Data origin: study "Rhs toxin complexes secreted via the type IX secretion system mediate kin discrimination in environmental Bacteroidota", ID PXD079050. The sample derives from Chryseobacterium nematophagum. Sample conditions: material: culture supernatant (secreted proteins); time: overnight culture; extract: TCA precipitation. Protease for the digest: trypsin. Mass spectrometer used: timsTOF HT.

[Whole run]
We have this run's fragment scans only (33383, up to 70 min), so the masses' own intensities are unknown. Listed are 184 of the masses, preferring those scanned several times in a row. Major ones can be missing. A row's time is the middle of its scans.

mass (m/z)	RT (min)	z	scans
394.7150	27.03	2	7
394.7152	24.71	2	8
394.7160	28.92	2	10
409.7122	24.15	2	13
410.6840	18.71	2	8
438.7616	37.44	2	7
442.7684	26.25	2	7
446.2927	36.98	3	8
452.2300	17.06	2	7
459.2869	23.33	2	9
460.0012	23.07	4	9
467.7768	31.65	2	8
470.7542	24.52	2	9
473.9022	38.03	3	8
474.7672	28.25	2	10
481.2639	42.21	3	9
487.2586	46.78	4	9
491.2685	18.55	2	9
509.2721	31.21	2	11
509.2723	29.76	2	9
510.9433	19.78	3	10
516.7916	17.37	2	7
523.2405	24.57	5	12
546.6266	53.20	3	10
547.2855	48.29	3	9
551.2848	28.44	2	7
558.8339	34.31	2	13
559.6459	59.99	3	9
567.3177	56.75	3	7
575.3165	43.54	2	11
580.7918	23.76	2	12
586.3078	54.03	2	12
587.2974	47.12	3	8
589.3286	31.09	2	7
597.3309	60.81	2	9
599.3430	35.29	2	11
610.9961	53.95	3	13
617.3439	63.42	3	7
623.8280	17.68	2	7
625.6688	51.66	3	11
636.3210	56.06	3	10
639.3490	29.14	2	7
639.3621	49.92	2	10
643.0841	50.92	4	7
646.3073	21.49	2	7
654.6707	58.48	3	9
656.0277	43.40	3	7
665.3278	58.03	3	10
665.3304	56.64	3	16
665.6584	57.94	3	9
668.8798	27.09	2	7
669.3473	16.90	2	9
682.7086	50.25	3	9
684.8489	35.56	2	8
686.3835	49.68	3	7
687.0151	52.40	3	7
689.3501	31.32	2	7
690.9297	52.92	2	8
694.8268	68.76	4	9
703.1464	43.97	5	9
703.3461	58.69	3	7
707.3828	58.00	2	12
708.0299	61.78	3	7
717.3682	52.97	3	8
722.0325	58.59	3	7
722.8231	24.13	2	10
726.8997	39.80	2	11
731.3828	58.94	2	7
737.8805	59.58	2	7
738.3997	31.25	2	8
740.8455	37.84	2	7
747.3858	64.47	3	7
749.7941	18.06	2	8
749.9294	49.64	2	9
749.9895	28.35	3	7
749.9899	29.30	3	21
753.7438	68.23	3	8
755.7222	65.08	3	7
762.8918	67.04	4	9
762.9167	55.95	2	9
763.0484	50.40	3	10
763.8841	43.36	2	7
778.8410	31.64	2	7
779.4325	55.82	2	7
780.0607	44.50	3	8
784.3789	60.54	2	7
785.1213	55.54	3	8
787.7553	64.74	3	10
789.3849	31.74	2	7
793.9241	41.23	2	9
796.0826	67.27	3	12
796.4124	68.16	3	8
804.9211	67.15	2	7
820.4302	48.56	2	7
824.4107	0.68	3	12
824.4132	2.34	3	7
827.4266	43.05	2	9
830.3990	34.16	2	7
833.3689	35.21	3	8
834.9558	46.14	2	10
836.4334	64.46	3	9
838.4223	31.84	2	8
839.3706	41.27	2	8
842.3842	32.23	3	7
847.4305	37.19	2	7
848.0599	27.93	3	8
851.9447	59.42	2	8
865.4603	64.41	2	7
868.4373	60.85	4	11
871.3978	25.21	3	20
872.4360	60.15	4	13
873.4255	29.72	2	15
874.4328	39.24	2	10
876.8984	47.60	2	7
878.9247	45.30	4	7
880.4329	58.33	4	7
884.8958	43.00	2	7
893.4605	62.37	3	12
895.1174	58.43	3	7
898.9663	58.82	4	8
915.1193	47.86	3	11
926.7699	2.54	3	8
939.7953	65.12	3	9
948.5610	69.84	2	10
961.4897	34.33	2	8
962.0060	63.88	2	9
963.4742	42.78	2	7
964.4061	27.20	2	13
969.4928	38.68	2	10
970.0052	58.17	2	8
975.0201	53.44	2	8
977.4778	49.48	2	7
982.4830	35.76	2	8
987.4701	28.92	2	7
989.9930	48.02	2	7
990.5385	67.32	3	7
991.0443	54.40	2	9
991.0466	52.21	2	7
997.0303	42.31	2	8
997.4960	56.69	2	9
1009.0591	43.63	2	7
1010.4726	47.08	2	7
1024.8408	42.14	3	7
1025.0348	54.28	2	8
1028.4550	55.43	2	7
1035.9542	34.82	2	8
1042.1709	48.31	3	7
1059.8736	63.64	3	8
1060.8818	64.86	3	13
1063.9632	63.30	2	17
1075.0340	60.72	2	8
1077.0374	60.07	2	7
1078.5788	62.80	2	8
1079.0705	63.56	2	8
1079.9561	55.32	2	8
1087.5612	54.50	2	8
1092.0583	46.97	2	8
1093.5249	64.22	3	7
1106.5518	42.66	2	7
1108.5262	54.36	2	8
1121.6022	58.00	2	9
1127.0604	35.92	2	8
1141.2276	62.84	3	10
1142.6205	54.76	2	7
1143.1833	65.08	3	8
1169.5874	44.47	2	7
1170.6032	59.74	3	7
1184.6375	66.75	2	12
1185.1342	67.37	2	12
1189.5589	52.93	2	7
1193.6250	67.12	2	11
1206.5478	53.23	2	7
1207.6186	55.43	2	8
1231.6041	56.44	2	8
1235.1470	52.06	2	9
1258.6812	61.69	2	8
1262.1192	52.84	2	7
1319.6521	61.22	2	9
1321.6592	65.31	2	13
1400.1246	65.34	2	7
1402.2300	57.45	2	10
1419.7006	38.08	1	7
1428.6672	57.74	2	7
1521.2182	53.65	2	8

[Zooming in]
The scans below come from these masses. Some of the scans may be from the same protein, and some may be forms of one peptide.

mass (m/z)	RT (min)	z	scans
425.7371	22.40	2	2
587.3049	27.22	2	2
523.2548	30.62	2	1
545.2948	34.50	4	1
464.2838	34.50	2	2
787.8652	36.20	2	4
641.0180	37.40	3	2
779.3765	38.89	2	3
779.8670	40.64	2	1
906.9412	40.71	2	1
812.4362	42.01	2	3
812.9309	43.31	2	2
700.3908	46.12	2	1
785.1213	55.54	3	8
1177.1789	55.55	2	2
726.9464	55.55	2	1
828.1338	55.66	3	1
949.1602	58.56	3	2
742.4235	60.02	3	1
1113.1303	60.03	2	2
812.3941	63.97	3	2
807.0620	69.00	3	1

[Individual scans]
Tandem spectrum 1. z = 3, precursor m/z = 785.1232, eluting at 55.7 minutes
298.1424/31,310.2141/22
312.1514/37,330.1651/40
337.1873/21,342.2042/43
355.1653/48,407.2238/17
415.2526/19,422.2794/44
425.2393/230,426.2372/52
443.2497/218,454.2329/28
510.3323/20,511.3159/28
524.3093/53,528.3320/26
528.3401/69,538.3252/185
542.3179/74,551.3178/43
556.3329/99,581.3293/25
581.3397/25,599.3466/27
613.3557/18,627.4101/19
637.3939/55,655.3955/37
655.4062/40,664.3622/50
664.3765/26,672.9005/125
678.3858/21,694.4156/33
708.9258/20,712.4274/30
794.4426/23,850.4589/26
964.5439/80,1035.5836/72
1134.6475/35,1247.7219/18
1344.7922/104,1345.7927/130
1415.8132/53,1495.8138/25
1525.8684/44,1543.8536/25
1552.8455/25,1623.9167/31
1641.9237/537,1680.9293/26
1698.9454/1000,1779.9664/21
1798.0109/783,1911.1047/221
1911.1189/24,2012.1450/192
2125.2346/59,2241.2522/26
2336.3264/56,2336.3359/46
Assigned peaks:
* 298.1424 = PEA internal
* 310.2141 = PLV internal
* 330.1651 = DLT internal
* 342.2042 = b3
* 415.2526 = a4
* 422.2794 = y3
* 425.2393 = b4-H2O
* 443.2497 = b4
* 528.3401 = a5
* 538.3252 = b5-H2O
* 551.3178 = y4
* 556.3329 = b5
* 627.4101 = a6
* 637.3939 = b6-H2O
* 655.4062 = b6
* 664.3765 = y12-NH3(2+)
* 672.9005 = y12(2+)
* 694.4156 = b7-H2O
* 712.4274 = b7
* 794.4426 = y6
* 964.5439 = y8
* 1035.5836 = y9
* 1134.6475 = y10
* 1247.7219 = y11
* 1344.7922 = y12
* 1345.7927 = y12 M+1
* 1415.8132 = y13
* 1623.9167 = y15-H2O
* 1641.9237 = y15
* 1680.9293 = y16-H2O
* 1698.9454 = y16
* 1798.0109 = y17
* 1911.1047 = y18
* 2012.1450 = y19
* 2125.2346 = y20
Assignment: IDLTIVGPEAPLVAGLKDEFKK
Est. probability: 99%
Protein: Phosphoribosylamine--glycine ligase (purD, A0A3M7LCL0)

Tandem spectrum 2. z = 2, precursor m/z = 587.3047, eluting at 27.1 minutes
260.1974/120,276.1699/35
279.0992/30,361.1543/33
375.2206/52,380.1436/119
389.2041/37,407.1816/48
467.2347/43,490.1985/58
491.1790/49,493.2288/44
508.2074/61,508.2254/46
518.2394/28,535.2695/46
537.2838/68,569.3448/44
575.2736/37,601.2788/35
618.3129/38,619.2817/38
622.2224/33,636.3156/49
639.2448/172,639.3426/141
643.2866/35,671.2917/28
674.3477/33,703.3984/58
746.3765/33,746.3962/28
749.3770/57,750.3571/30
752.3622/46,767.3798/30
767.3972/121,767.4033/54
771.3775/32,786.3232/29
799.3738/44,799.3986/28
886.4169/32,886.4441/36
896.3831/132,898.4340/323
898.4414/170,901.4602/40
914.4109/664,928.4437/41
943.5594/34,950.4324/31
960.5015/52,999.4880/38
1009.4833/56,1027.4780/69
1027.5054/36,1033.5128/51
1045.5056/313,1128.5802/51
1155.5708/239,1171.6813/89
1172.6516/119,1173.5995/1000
Assigned peaks:
* 260.1974 = y2
* 276.1699 = b2
* 279.0992 = YD internal
* 361.1543 = MQT internal
* 375.2206 = y3
* 380.1436 = TYD internal
* 389.2041 = b3-H2O
* 493.2288 = TYDI internal
* 508.2074 = QTYD internal
* 508.2254 = FMQT internal
* 518.2394 = b4-NH3
* 535.2695 = b4
* 618.3129 = b5-H2O
* 619.2817 = b5-NH3
* 636.3156 = b5
* 639.3426 = y5
* 749.3770 = y6-H2O
* 750.3571 = y6-NH3
* 767.3972 = y6
* 799.3738 = b6
* 886.4169 = a7
* 896.3831 = b7-H2O
* 898.4340 = y7
* 914.4109 = b7
* 1009.4833 = b8-H2O
* 1027.5054 = b8
* 1045.5056 = y8
* 1173.5995 = prec
Assignment: KFMQTYDIK
Est. probability: 99%
Protein: Phosphoribosylamine--glycine ligase (purD, A0A3M7LCL0)

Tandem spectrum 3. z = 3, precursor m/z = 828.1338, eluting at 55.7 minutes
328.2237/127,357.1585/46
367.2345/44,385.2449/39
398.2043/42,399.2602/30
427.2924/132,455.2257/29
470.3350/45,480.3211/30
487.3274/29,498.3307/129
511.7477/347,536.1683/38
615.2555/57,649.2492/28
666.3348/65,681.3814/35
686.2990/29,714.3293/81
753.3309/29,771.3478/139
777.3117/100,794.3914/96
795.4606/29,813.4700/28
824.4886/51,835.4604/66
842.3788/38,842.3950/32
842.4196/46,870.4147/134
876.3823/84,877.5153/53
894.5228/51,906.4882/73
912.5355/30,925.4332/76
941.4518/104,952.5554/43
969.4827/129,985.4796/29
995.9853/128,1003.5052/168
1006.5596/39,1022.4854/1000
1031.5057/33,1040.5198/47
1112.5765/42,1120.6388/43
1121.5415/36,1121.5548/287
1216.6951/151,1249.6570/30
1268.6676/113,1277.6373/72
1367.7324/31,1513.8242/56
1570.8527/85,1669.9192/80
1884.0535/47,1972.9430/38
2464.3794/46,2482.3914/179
Assigned peaks:
* 666.3348 = y5
* 795.4606 = b7-H2O
* 813.4700 = b7
* 835.4604 = y16(2+)
* 894.5228 = b8-H2O
* 912.5355 = b8
* 1006.5596 = y9
* 1216.6951 = y11
* 1249.6570 = b12-NH3
* 1513.8242 = y14
* 1570.8527 = y15
* 1669.9192 = y16
* 1884.0535 = y18
* 2482.3914 = prec
Assignment: EKIDLTIVGPEAPLVAGLKDEFK
Est. probability: 90%
Protein: Phosphoribosylamine--glycine ligase (purD, A0A3M7LCL0)

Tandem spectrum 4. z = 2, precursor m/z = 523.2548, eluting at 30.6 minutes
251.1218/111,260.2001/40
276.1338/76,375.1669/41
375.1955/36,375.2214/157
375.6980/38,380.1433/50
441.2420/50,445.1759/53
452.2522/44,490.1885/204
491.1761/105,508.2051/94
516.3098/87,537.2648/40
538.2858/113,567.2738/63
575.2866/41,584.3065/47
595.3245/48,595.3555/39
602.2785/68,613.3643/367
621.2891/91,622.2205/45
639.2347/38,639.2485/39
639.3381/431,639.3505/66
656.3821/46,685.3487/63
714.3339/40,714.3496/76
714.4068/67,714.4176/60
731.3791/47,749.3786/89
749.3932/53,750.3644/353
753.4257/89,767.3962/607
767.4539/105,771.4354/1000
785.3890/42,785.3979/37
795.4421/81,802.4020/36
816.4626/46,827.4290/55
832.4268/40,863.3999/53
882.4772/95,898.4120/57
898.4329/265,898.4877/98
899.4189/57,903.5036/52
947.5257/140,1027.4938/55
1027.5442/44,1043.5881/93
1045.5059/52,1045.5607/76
Relative to scan 2, the neutral mass is about 128.10 Da lighter. Shared peaks include scan 2's y2, y3, y5, y6 and y7.
Assigned peaks:
* 251.1218 = a2
* 260.2001 = y2
* 375.1955 = y6-H2O(2+)
* 375.2214 = y3
* 380.1433 = TYD internal
* 508.2051 = QTYD internal
* 538.2858 = y4
* 639.3381 = y5
* 749.3786 = y6-H2O
* 750.3644 = y6-NH3
* 767.3962 = y6
* 898.4329 = y7
* 1045.5059 = prec
Assignment: FMQTYDIK
Est. probability: 99%
Protein: Phosphoribosylamine--glycine ligase (purD, A0A3M7LCL0)

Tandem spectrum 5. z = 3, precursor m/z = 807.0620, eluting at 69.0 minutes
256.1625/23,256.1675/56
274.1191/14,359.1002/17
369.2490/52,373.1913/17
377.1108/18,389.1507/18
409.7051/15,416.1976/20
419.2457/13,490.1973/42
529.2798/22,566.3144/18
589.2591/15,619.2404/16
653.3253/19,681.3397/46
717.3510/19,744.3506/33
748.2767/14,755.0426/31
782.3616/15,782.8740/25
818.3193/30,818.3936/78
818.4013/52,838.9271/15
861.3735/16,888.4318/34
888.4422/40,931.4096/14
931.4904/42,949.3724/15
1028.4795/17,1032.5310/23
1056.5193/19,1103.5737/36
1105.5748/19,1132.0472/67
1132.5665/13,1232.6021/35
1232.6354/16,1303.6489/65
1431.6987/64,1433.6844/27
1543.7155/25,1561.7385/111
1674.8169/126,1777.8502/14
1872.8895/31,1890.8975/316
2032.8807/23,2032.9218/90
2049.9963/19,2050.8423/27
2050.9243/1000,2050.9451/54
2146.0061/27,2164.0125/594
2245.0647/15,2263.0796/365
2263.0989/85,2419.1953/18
Assigned peaks:
* 256.1675 = b3
* 359.1002 = C[Carbamidomethyl]DT-H2O internal
* 369.2490 = b4
* 373.1913 = VIC[Carbamidomethyl] internal
* 377.1108 = C[Carbamidomethyl]DT internal
* 389.1507 = IC[Carbamidomethyl]D internal
* 409.7051 = y6(2+)
* 419.2457 = y3
* 490.1973 = IC[Carbamidomethyl]DT internal
* 529.2798 = b5
* 566.3144 = y4
* 681.3397 = y5
* 818.4013 = y6
* 888.4318 = y15(2+)
* 931.4904 = y7
* 1032.5310 = y8
* 1103.5737 = y9
* 1132.0472 = y19(2+)
* 1232.6021 = y10
* 1303.6489 = y11
* 1543.7155 = y13-H2O
* 1561.7385 = y13
* 1674.8169 = y14
* 1872.8895 = y16-H2O
* 1890.8975 = y16
* 2032.9218 = y17-H2O
* 2050.9243 = y17
* 2146.0061 = y18-H2O
* 2164.0125 = y18
* 2245.0647 = b20
* 2263.0796 = y19
Assignment: GVVIC[Carbamidomethyl]DTLEEAEATIHDFMIR
Est. probability: 99%
Protein: Phosphoribosylamine--glycine ligase (purD, A0A3M7LCL0)

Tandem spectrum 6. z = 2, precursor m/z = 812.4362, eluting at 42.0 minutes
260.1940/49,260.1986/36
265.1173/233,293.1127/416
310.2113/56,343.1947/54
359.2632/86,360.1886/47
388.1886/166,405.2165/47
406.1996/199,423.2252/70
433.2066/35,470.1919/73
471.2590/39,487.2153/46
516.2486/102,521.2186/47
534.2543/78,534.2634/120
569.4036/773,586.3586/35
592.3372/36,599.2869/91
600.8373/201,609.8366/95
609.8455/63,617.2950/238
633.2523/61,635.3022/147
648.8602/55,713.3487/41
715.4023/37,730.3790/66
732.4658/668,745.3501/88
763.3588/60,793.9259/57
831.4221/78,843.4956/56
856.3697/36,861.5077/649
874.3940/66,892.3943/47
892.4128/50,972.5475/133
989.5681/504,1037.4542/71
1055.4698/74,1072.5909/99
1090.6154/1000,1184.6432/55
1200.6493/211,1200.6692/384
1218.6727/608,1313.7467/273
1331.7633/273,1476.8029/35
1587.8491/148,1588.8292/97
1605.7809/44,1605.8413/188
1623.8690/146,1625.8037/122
Assigned peaks:
* 260.1986 = y2
* 265.1173 = a2
* 293.1127 = b2
* 310.2113 = PLV internal
* 359.2632 = y3
* 388.1886 = b3-H2O
* 405.2165 = YIQ internal
* 406.1996 = b3
* 471.2590 = IQTQ internal
* 487.2153 = QTQE internal
* 516.2486 = b4-H2O
* 534.2543 = b4
* 569.4036 = y5
* 600.8373 = y10-H2O(2+)
* 609.8366 = y10(2+)
* 617.2950 = b5-H2O
* 635.3022 = b5
* 732.4658 = y6
* 745.3501 = b6-H2O
* 763.3588 = b6
* 843.4956 = y7-H2O
* 861.5077 = y7
* 874.3940 = b7-H2O
* 892.4128 = b7
* 972.5475 = y8-NH3
* 989.5681 = y8
* 1037.4542 = b8-H2O
* 1055.4698 = b8
* 1072.5909 = y9-H2O
* 1090.6154 = y9
* 1200.6692 = y10-H2O
* 1218.6727 = y10
* 1313.7467 = y11-H2O
* 1331.7633 = y11
* 1476.8029 = y12-H2O
* 1623.8690 = prec
Assignment: EYIQTQEYPLVIK
Est. probability: 99%
Protein: Phosphoribosylamine--glycine ligase (purD, A0A3M7LCL0)

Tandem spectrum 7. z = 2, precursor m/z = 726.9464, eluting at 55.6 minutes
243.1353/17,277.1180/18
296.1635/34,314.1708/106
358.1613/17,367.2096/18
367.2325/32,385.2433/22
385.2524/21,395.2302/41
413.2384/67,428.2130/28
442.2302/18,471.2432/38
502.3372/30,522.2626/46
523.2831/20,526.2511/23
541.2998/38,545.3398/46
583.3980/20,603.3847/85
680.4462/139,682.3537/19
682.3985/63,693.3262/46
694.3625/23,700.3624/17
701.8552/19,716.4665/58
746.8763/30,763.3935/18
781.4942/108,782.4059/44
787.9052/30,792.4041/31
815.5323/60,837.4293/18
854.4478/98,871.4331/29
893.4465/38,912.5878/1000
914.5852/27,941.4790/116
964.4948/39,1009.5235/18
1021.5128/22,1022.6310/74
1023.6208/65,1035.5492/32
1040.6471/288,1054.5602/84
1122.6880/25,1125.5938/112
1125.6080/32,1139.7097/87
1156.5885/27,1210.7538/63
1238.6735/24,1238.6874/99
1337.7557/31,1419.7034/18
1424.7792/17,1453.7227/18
Assigned peaks:
* 243.1353 = b2
* 296.1635 = b3-H2O
* 314.1708 = b3
* 385.2433 = a4
* 395.2302 = b4-H2O
* 413.2384 = b4
* 502.3372 = y4
* 523.2831 = b5-H2O
* 541.2998 = b5
* 603.3847 = y5
* 716.4665 = y6
* 815.5323 = y7
* 912.5878 = y8
* 1022.6310 = y9-H2O
* 1023.6208 = y9-NH3
* 1040.6471 = y9
* 1122.6880 = y10-NH3
* 1139.7097 = y10
* 1210.7538 = y11
Assignment: EIAVQPVITTILR
Est. probability: 99%
Protein: Uracil phosphoribosyltransferase (D1632_05970, A0A3M7LDV5)

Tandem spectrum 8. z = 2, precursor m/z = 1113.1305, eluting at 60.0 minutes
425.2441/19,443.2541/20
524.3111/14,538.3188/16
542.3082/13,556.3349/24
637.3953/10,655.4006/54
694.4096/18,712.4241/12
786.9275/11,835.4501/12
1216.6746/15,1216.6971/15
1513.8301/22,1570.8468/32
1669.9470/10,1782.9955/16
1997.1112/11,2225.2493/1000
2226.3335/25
Relative to scan 1, the neutral mass is about 128.10 Da lighter. Recurring here: that scan's b4, b5, b6 and b7. Shifted by that mass: scan 1's y12 to 1216.6971 (y11 here), y15 to 1513.8301 (y14 here), y16 to 1570.8468 (y15 here), y18 to 1782.9955 (y17 here), y20 to 1997.1112 (y19 here).
Assigned peaks:
* 425.2441 = b4-H2O
* 443.2541 = b4
* 538.3188 = b5-H2O
* 556.3349 = b5
* 637.3953 = b6-H2O
* 655.4006 = b6
* 694.4096 = b7-H2O
* 712.4241 = b7
* 835.4501 = y16(2+)
* 1216.6971 = y11
* 1513.8301 = y14
* 1570.8468 = y15
* 1782.9955 = y17
* 1997.1112 = y19
* 2225.2493 = prec
Assignment: IDLTIVGPEAPLVAGLKDEFK
Est. probability: 90%
Protein: Phosphoribosylamine--glycine ligase (purD, A0A3M7LCL0)

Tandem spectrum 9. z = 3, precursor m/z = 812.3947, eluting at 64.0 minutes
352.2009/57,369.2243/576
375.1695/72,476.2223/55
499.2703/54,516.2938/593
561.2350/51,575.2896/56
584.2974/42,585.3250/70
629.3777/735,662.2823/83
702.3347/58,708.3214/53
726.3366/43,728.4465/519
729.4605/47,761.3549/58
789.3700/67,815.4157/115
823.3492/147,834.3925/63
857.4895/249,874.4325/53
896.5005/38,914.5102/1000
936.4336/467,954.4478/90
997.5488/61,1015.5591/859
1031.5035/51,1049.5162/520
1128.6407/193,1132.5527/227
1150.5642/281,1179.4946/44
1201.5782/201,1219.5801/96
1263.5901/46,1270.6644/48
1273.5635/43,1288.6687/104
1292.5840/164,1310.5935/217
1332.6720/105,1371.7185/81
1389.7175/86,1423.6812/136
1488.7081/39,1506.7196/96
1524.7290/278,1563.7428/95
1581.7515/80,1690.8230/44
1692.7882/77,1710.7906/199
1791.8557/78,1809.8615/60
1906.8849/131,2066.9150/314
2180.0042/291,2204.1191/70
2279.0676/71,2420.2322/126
Relative to scan 5, this peptide measures about 16.00 Da heavier. Shifted by that mass: that scan's y6 to 834.3925, y14 to 1690.8230, y16 to 1906.8849, y17 to 2066.9150, y18 to 2180.0042.
Assigned peaks:
* 789.3700 = y13(2+)
* 834.3925 = y6
* 1031.5035 = y8-NH3
* 1690.8230 = y14
* 1791.8557 = y15
* 1906.8849 = y16
* 2066.9150 = y17
* 2180.0042 = y18
* 2279.0676 = y19
Assignment: GVVIC[Carbamidomethyl]DTLEEAEATIHDFM[Oxidation]IR
Est. probability: 90%
Protein: Phosphoribosylamine--glycine ligase (purD, A0A3M7LCL0)

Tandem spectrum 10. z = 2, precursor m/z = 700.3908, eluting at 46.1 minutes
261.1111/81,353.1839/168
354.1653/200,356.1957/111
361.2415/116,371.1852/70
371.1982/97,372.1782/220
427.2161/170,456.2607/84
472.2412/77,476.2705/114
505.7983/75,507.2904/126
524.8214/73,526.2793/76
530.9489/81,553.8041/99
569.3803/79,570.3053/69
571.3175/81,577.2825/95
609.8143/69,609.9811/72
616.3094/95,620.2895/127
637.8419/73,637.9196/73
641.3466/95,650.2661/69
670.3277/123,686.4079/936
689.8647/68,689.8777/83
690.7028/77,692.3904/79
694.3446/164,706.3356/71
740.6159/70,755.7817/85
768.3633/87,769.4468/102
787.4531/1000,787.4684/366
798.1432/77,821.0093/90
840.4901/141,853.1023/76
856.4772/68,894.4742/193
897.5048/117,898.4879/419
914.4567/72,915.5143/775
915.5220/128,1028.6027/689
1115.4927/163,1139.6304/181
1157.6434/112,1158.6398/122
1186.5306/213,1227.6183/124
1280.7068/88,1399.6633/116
Assigned peaks:
* 354.1653 = b3-H2O
* 361.2415 = y3
* 372.1782 = b3
* 427.2161 = TPLD internal
* 472.2412 = EIQT internal
* 476.2705 = y4
* 505.7983 = y9-H2O(2+)
* 686.4079 = y6
* 769.4468 = y7-H2O
* 787.4531 = y7
* 897.5048 = y8-H2O
* 898.4879 = y8-NH3
* 915.5143 = y8
* 1028.6027 = y9
* 1139.6304 = y10-H2O
* 1157.6434 = y10
* 1158.6398 = y10 M+1
Assignment: EIEIQTPLDTIK
Est. probability: 99%
Protein: Uracil phosphoribosyltransferase (D1632_05970, A0A3M7LDV5)

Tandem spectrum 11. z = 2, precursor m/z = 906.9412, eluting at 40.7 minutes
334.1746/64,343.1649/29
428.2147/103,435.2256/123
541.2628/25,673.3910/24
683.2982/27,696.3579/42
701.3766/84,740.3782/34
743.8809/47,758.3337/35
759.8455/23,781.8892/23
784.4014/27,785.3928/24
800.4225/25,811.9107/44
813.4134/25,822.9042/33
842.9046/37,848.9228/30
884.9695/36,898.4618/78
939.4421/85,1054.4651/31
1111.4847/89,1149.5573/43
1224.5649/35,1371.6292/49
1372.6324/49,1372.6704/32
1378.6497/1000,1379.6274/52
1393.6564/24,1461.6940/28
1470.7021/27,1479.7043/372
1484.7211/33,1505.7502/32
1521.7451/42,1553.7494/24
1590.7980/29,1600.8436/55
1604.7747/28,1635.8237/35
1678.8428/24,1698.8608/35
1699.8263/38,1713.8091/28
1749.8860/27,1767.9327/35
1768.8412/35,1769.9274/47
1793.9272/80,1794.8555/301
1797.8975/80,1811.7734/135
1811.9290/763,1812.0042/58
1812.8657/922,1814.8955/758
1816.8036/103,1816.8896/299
Assigned peaks:
* 334.1746 = b3
* 435.2256 = b4
* 696.3579 = y6
* 939.4421 = y9
* 1054.4651 = y10
* 1111.4847 = y11
* 1224.5649 = y12
* 1378.6497 = y14
* 1461.6940 = y15-H2O
* 1479.7043 = y15
* 1812.8657 = prec
Assignment: GYITPGLGDAGDLSYGEK
Est. probability: 90%
Protein: Uracil phosphoribosyltransferase (D1632_05970, A0A3M7LDV5)

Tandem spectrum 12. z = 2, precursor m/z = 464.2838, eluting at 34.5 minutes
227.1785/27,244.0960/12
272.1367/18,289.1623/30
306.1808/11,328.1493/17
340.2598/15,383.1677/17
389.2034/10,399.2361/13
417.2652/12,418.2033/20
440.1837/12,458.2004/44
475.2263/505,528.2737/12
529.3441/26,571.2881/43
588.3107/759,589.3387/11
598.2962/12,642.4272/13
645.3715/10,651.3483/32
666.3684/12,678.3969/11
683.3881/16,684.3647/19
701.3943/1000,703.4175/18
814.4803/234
Assigned peaks:
* 227.1785 = b2
* 272.1367 = y3-NH3
* 289.1623 = y3
* 340.2598 = b3
* 418.2033 = y4
* 458.2004 = y5-NH3
* 475.2263 = y5
* 571.2881 = y6-NH3
* 588.3107 = y6
* 683.3881 = y7-H2O
* 684.3647 = y7-NH3
* 701.3943 = y7
* 814.4803 = y8
Assignment: ILIIGEGGR
Est. probability: 99%
Protein: Phosphoribosylamine--glycine ligase (purD, A0A3M7LCL0)

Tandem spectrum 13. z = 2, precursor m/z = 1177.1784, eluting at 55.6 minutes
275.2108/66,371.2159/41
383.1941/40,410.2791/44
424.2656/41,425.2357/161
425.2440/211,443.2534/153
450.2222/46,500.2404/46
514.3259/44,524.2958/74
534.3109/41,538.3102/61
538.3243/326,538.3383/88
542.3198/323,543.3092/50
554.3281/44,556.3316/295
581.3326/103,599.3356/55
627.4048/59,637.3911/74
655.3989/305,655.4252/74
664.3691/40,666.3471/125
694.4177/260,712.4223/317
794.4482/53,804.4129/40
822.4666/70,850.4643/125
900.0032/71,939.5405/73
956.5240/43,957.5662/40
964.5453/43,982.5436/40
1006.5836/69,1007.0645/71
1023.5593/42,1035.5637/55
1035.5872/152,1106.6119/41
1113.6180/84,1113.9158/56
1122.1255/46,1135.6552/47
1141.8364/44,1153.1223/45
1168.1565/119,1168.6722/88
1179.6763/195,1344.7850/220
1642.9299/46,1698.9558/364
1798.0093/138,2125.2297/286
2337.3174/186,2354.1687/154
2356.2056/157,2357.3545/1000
Same neutral mass as scan 1, at another charge and at about the same time. Shared peaks include scan 1's b7, y6, y8, y9, y12, y16, y17 and y20.
Assigned peaks:
* 275.2108 = y2
* 383.1941 = VGPE internal
* 425.2357 = b4-H2O
* 443.2534 = b4
* 538.3243 = b5-H2O
* 556.3316 = b5
* 627.4048 = a6
* 637.3911 = b6-H2O
* 655.3989 = b6
* 666.3471 = y5
* 694.4177 = b7-H2O
* 712.4223 = b7
* 794.4482 = y6
* 964.5453 = y8
* 1006.5836 = y19(2+)
* 1035.5872 = y9
* 1106.6119 = b11
* 1168.1565 = prec-H2O(2+)
* 1168.6722 = prec-NH3(2+)
* 1344.7850 = y12
* 1698.9558 = y16
* 1798.0093 = y17
* 2125.2297 = y20
Assignment: IDLTIVGPEAPLVAGLKDEFKK
Est. probability: 99%
Protein: Phosphoribosylamine--glycine ligase (purD, A0A3M7LCL0)

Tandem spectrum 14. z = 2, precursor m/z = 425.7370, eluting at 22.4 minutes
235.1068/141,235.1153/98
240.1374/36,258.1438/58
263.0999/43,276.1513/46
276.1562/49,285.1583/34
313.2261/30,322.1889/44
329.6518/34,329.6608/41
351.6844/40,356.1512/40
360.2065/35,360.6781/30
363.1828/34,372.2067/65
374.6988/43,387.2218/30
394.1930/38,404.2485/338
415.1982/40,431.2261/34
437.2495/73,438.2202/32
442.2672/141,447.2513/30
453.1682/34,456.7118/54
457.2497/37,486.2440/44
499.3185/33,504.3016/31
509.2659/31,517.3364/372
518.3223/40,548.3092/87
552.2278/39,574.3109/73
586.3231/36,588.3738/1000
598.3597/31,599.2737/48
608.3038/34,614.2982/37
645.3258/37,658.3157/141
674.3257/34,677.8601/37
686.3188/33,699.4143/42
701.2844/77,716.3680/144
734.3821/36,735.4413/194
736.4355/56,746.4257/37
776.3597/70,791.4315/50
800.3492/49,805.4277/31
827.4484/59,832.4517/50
Assigned peaks:
* 235.1068 = a2
* 258.1438 = y2-H2O
* 263.0999 = b2
* 276.1562 = y2
* 313.2261 = AIK internal
* 387.2218 = y3-NH3
* 404.2485 = y3
* 442.2672 = AIKE internal
* 517.3364 = y4
* 588.3738 = y5
* 735.4413 = y6
Assignment: DFAIKEK
Est. probability: 98%
Protein: Phosphoribosylamine--glycine ligase (purD, A0A3M7LCL0)

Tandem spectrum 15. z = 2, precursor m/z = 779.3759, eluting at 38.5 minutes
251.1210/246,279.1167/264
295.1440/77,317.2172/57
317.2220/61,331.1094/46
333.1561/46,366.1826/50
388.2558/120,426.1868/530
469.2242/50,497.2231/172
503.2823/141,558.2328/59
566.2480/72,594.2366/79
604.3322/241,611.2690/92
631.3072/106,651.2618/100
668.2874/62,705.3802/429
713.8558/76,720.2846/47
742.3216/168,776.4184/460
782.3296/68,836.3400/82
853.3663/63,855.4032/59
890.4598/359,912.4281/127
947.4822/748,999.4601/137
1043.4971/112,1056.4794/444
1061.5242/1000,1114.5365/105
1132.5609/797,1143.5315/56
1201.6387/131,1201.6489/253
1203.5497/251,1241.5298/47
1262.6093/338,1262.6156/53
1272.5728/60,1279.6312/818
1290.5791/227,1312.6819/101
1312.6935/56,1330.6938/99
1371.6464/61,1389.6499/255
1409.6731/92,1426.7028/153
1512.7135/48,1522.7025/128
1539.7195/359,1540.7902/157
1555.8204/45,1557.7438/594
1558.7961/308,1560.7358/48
Assigned peaks:
* 251.1210 = a2
* 279.1167 = b2
* 295.1440 = FF internal
* 317.2172 = y3
* 333.1561 = FAN internal
* 366.1826 = FFA internal
* 388.2558 = y4
* 426.1868 = b3
* 497.2231 = b4
* 503.2823 = y5
* 594.2366 = b5-NH3
* 604.3322 = y6
* 611.2690 = b5
* 651.2618 = b6-NH3
* 668.2874 = b6
* 705.3802 = y7
* 713.8558 = y14(2+)
* 776.4184 = y8
* 782.3296 = b7
* 836.3400 = b8-NH3
* 853.3663 = b8
* 890.4598 = y9
* 947.4822 = y10
* 1061.5242 = y11
* 1132.5609 = y12
* 1241.5298 = b12
* 1262.6093 = y13-NH3
* 1279.6312 = y13
* 1409.6731 = y14-NH3
* 1426.7028 = y14
* 1557.7438 = prec
Assignment: MFFANGNATTDAIGK
Est. probability: 99%
Protein: Phosphoribosylamine--glycine ligase (purD, A0A3M7LCL0)

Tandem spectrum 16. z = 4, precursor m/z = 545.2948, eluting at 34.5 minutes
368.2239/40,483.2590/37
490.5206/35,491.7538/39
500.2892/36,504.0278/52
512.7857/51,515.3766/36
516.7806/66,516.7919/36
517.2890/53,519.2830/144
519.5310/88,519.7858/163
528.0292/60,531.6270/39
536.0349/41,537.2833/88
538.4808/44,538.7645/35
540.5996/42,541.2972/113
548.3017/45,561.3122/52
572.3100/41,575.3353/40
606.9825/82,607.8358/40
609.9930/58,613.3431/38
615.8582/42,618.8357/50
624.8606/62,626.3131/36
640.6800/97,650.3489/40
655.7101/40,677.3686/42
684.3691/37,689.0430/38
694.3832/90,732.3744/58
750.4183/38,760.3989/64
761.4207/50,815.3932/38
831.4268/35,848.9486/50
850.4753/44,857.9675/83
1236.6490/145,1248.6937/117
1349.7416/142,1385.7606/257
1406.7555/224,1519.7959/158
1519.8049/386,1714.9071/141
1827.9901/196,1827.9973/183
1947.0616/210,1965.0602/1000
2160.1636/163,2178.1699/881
Assigned peaks:
* 368.2239 = y6(2+)
* 500.2892 = y12(3+)
* 572.3100 = y14(3+)
* 609.9930 = y15(3+)
* 624.8606 = y10(2+)
* 684.3691 = y11-H2O(2+)
* 831.4268 = b14(2+)
* 848.9486 = y14-H2O(2+)
* 850.4753 = y7
* 857.9675 = y14(2+)
* 1248.6937 = y10
* 1385.7606 = y11
* 1714.9071 = y14
* 1827.9973 = y15
* 1947.0616 = y16-H2O
* 1965.0602 = y16
* 2178.1699 = prec
Assignment: NVHLSEIHELRDFAIKEK
Est. probability: 99%
Protein: Phosphoribosylamine--glycine ligase (purD, A0A3M7LCL0)

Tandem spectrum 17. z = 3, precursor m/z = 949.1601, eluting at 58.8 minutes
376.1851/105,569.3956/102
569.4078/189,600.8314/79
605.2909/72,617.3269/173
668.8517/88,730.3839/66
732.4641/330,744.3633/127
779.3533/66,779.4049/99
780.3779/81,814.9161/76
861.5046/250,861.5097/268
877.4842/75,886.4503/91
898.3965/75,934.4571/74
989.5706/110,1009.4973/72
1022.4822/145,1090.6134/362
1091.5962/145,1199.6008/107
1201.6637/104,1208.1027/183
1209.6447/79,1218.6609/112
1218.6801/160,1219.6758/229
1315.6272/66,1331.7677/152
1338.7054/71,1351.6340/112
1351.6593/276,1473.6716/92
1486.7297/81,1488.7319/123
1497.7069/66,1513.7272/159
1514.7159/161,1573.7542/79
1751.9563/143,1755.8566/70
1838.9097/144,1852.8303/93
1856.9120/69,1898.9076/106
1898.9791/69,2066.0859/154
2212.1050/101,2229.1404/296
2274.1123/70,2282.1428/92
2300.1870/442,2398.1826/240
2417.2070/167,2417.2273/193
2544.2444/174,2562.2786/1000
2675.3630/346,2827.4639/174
Relative to scan 6, the neutral mass is about 1221.60 Da heavier. Recurring here: scan 6's y5, y6, y7, y8, y9, y10 and y11. Shifted by that mass: that scan's b2 to 1514.7159 (b13 here), b4 to 1755.8566 (b15 here), b5 to 1856.9120 (b16 here).
Assigned peaks:
* 376.1851 = IFD internal
* 569.4078 = y5
* 600.8314 = y10-H2O(2+)
* 617.3269 = b6
* 732.4641 = y6
* 861.5097 = y7
* 989.5706 = y8
* 1090.6134 = y9
* 1199.6008 = y20-NH3(2+)
* 1201.6637 = y10-NH3
* 1208.1027 = y20(2+)
* 1218.6801 = y10
* 1219.6758 = y10 M+1
* 1331.7677 = y11
* 1351.6593 = b12
* 1486.7297 = a13
* 1497.7069 = b13-NH3
* 1514.7159 = b13
* 1751.9563 = y14
* 1755.8566 = b15
* 1838.9097 = b16-H2O
* 1856.9120 = b16
* 2066.0859 = y17
* 2212.1050 = y18-NH3
* 2229.1404 = y18
* 2282.1428 = y19-H2O
* 2300.1870 = y19
* 2398.1826 = y20-NH3
* 2544.2444 = y21-H2O
* 2562.2786 = y21
* 2675.3630 = y22
Assignment: AVIFDAYNEAKEYIQTQEYPLVIK
Est. probability: 99%
Protein: Phosphoribosylamine--glycine ligase (purD, A0A3M7LCL0)

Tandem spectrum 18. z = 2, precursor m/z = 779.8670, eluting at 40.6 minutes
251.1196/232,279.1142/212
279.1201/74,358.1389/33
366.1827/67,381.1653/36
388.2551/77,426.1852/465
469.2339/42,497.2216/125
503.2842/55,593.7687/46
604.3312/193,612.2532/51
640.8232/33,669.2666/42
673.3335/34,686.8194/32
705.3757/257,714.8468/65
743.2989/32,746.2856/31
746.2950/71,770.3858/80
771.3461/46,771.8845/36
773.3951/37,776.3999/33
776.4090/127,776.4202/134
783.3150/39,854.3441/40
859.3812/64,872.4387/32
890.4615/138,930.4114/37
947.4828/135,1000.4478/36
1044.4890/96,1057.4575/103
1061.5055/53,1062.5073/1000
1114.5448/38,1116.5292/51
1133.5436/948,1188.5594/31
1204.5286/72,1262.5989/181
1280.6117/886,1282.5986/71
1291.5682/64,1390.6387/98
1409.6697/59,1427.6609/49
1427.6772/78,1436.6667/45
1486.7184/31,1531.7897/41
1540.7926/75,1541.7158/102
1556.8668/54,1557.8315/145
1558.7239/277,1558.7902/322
Against scan 15, the neutral mass is about 0.98 Da heavier. Shared peaks include scan 15's b4, y4, y5, y6, y7, y8, y9 and y10. Shifted by that mass: scan 15's b5 to 612.2532, b6 to 669.2666, b7 to 783.3150, b8 to 854.3441, y11 to 1062.5073.
Assigned peaks:
* 251.1196 = a2
* 279.1142 = b2
* 358.1389 = AN[Deamidated]GN internal
* 366.1827 = FFA internal
* 388.2551 = y4
* 426.1852 = b3
* 497.2216 = b4
* 503.2842 = y5
* 604.3312 = y6
* 612.2532 = b5
* 669.2666 = b6
* 705.3757 = y7
* 771.3461 = prec-NH3(2+)
* 776.4202 = y8
* 783.3150 = b7
* 854.3441 = b8
* 872.4387 = y9-H2O
* 890.4615 = y9
* 947.4828 = y10
* 1044.4890 = y11-H2O
* 1062.5073 = y11
* 1116.5292 = y12-NH3
* 1133.5436 = y12
* 1262.5989 = y13-H2O
* 1280.6117 = y13
* 1409.6697 = y14-H2O
* 1427.6772 = y14
* 1558.7239 = prec
Assignment: MFFAN[Deamidated]GNATTDAIGK
Est. probability: 99%
Protein: Phosphoribosylamine--glycine ligase (purD, A0A3M7LCL0)

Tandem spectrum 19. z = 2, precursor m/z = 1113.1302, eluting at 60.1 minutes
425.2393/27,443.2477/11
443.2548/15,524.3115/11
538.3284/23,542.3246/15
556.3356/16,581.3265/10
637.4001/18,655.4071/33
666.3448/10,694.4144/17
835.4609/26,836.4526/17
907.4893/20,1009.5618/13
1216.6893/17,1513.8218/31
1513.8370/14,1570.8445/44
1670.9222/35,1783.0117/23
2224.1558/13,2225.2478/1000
Same precursor as scan 8 and at about the same time. Recurring here: scan 8's b4, b5, b6, y11, y14, y15, y16(2+) and y17.
Assigned peaks:
* 425.2393 = b4-H2O
* 443.2477 = b4
* 538.3284 = b5-H2O
* 556.3356 = b5
* 637.4001 = b6-H2O
* 655.4071 = b6
* 666.3448 = y5
* 694.4144 = b7-H2O
* 835.4609 = y16(2+)
* 836.4526 = y7
* 907.4893 = y8
* 1009.5618 = b10
* 1216.6893 = y11
* 1513.8218 = y14
* 1570.8445 = y15
* 1783.0117 = y17
* 2225.2478 = prec
Assignment: IDLTIVGPEAPLVAGLKDEFK
Est. probability: 90%
Protein: Phosphoribosylamine--glycine ligase (purD, A0A3M7LCL0)

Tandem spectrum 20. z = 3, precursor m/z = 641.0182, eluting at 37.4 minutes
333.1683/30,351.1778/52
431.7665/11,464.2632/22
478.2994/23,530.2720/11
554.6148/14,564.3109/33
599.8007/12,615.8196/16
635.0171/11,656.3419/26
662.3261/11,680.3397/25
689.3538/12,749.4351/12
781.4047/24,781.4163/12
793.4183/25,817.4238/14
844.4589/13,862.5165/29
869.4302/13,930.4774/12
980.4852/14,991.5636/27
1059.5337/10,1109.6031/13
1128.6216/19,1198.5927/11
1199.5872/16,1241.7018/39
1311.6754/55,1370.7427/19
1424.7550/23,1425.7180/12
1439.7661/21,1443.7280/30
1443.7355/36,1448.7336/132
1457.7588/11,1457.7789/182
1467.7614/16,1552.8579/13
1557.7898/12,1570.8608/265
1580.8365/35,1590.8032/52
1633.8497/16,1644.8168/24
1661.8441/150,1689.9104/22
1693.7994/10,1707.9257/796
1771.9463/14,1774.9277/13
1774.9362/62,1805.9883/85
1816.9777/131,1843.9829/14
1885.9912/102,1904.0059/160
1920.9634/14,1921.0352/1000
Relative to scan 16, the neutral mass is about 257.12 Da lighter. Shifted by that mass: that scan's y10 to 991.5636 (y8 here), y11 to 1128.6216 (y9 here), y14 to 1457.7789 (y12 here), y15 to 1570.8608 (y13 here), y16 to 1707.9257 (y14 here).
Assigned peaks:
* 333.1683 = b3-H2O
* 351.1778 = b3
* 431.7665 = y7(2+)
* 464.2632 = b4
* 478.2994 = y4
* 530.2720 = b9(2+)
* 635.0171 = prec-H2O(3+)
* 656.3419 = b11-NH3(2+)
* 662.3261 = b6-H2O
* 680.3397 = b6
* 749.4351 = y6
* 793.4183 = b7
* 862.5165 = y7
* 930.4774 = b8
* 991.5636 = y8
* 1059.5337 = b9
* 1128.6216 = y9
* 1241.7018 = y10
* 1311.6754 = b11-NH3
* 1370.7427 = y11
* 1425.7180 = b12-H2O
* 1439.7661 = y12-H2O
* 1443.7355 = b12
* 1457.7789 = y12
* 1552.8579 = y13-H2O
* 1570.8608 = y13
* 1590.8032 = b13
* 1633.8497 = a14
* 1644.8168 = b14-NH3
* 1661.8441 = b14
* 1689.9104 = y14-H2O
* 1707.9257 = y14
* 1774.9277 = b15
* 1921.0352 = prec
Assignment: NVHLSEIHELRDFAIK
Est. probability: 99%
Protein: Phosphoribosylamine--glycine ligase (purD, A0A3M7LCL0)

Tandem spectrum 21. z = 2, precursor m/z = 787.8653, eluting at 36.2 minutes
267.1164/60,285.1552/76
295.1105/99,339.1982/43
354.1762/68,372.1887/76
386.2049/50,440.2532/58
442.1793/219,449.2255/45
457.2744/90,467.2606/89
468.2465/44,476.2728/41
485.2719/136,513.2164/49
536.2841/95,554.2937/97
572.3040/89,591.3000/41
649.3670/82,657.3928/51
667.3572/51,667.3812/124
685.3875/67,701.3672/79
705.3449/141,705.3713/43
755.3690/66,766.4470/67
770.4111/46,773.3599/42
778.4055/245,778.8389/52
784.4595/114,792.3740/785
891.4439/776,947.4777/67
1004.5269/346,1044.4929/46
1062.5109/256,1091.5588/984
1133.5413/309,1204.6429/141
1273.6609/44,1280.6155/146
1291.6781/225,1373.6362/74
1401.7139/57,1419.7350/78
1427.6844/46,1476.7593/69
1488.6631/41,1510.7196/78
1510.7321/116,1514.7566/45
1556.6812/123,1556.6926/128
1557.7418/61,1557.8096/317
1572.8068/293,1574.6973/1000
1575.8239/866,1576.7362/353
Compared with scan 18, this peptide measures about 16.00 Da heavier. Shared peaks include that scan's y7, y10, y11, y12, y13 and y14. Moved by the same mass: scan 18's b2 to 295.1105, b3 to 442.1793, b4 to 513.2164.
Assigned peaks:
* 267.1164 = a2
* 295.1105 = b2
* 442.1793 = b3
* 485.2719 = y5-H2O
* 513.2164 = b4
* 705.3449 = y14-H2O(2+)
* 705.3713 = y7
* 947.4777 = y10
* 1044.4929 = y11-H2O
* 1062.5109 = y11
* 1133.5413 = y12
* 1280.6155 = y13
* 1427.6844 = y14
Assignment: M[Oxidation]FFAN[Deamidated]GNATTDAIGK
Est. probability: 80%
Protein: Phosphoribosylamine--glycine ligase (purD, A0A3M7LCL0), if the peptide is right

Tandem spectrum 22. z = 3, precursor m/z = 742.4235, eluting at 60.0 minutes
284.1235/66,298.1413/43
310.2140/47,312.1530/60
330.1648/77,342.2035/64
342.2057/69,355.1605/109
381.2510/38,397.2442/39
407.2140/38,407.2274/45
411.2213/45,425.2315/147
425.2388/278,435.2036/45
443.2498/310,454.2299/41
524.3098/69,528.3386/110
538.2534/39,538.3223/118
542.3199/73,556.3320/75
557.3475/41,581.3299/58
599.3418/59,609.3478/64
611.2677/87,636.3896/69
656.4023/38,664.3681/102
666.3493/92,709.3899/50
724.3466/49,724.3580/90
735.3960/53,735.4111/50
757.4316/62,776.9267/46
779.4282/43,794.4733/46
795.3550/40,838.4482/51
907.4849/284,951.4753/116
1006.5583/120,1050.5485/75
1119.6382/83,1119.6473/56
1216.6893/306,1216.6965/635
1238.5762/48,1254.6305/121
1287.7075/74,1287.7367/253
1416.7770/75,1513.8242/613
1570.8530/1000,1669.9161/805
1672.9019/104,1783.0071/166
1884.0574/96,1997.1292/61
Same neutral mass as scan 8, in a different charge state and at about the same time. Shared peaks include that scan's b4, b5, y11, y14, y15, y17 and y19.
Assigned peaks:
* 284.1235 = GPE internal
* 298.1413 = PEA internal
* 310.2140 = PLV internal
* 330.1648 = DLT internal
* 342.2035 = b3
* 355.1605 = GPEA internal
* 381.2510 = APLV internal
* 425.2388 = b4-H2O
* 443.2498 = b4
* 528.3386 = a5
* 538.2534 = y4
* 538.3223 = b5-H2O
* 556.3320 = b5
* 666.3493 = y5
* 757.4316 = y14(2+)
* 776.9267 = y15-H2O(2+)
* 779.4282 = y6
* 907.4849 = y8
* 1006.5583 = y9
* 1119.6382 = y10
* 1216.6965 = y11
* 1287.7367 = y12
* 1416.7770 = y13
* 1513.8242 = y14
* 1570.8530 = y15
* 1669.9161 = y16
* 1783.0071 = y17
* 1884.0574 = y18
* 1997.1292 = y19
Assignment: IDLTIVGPEAPLVAGLKDEFK
Est. probability: 99%
Protein: Phosphoribosylamine--glycine ligase (purD, A0A3M7LCL0)
Apparently also in the isolation window: VMGFVNILSFDDK (2+, m/z 742.88): b4 435.2036, y5 611.2677, y6 724.3580, y8 951.4753, y9 1050.5485

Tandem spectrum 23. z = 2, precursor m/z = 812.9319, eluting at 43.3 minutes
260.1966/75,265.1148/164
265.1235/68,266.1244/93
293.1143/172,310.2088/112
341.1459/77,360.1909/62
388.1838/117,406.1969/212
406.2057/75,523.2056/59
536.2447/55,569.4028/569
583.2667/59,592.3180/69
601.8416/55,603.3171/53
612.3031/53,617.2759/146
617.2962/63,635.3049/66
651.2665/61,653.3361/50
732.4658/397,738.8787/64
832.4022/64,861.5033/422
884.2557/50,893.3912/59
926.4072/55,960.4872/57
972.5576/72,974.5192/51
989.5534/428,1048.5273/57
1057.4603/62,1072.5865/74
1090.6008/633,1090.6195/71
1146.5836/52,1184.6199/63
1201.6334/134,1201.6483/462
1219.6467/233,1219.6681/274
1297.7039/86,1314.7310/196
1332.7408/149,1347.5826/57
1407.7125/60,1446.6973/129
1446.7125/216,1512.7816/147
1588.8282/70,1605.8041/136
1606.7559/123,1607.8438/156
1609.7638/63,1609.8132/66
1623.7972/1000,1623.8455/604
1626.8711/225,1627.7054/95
Compared with scan 6, the neutral mass is about 0.99 Da heavier. The peaks in common include that scan's b2, b3, y2, y5, y6, y7, y8 and y9. Shifted by that mass: scan 6's b7 to 893.3912, y10 to 1219.6467, y11 to 1332.7408.
Assigned peaks:
* 260.1966 = y2
* 265.1148 = a2
* 293.1143 = b2
* 388.1838 = b3-H2O
* 406.1969 = b3
* 569.4028 = y5
* 732.4658 = y6
* 861.5033 = y7
* 893.3912 = b7
* 972.5576 = y8-NH3
* 989.5534 = y8
* 1072.5865 = y9-H2O
* 1090.6195 = y9
* 1201.6483 = y10-H2O
* 1219.6467 = y10
* 1314.7310 = y11-H2O
* 1332.7408 = y11
Assignment: EYIQ[Deamidated]TQEYPLVIK
Est. probability: 95%
Protein: Phosphoribosylamine--glycine ligase (purD, A0A3M7LCL0)

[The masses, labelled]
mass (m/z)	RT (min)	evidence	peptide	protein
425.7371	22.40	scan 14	DFAIKEK	purD
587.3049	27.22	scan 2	KFMQTYDIK	purD
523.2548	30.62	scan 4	FMQTYDIK	purD
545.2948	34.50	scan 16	NVHLSEIHELRDFAIKEK	purD
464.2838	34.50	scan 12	ILIIGEGGR	purD
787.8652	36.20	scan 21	M[Oxidation]FFAN[Deamidated]GNATTDAIGK (uncertain)	purD, if the peptide is right
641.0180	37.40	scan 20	NVHLSEIHELRDFAIK	purD
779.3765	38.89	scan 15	MFFANGNATTDAIGK	purD
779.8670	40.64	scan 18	MFFAN[Deamidated]GNATTDAIGK	purD
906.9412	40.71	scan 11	GYITPGLGDAGDLSYGEK	Uracil phosphoribosyltransferase (A0A3M7LDV5)
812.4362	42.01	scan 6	EYIQTQEYPLVIK	purD
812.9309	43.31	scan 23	EYIQ[Deamidated]TQEYPLVIK	purD
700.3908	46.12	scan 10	EIEIQTPLDTIK	Uracil phosphoribosyltransferase (A0A3M7LDV5)
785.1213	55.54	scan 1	IDLTIVGPEAPLVAGLKDEFKK	purD
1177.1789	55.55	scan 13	IDLTIVGPEAPLVAGLKDEFKK	purD
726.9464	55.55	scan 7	EIAVQPVITTILR	Uracil phosphoribosyltransferase (A0A3M7LDV5)
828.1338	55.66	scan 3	EKIDLTIVGPEAPLVAGLKDEFK	purD
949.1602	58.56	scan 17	AVIFDAYNEAKEYIQTQEYPLVIK	purD
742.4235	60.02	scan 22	IDLTIVGPEAPLVAGLKDEFK	purD
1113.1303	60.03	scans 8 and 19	IDLTIVGPEAPLVAGLKDEFK	purD
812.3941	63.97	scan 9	GVVIC[Carbamidomethyl]DTLEEAEATIHDFM[Oxidation]IR	purD
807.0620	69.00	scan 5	GVVIC[Carbamidomethyl]DTLEEAEATIHDFMIR	purD

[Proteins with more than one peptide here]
- Scans 1, 2, 3, 4, 5, 6, 8, 9, 12, 13, 14, 15, 16, 17, 18, 19, 20, 22 and 23: 13 peptides of Phosphoribosylamine--glycine ligase (purD, A0A3M7LCL0). These scans cover residues 3-11, 28-82, 106-114, 118-141 and 150-170 of its 412 residues. Scan 21 may belong here too.
- Scans 7, 10 and 11: 3 peptides of Uracil phosphoribosyltransferase (D1632_05970, A0A3M7LDV5). These scans cover residues 55-66, 69-81 and 197-214 of its 217 residues.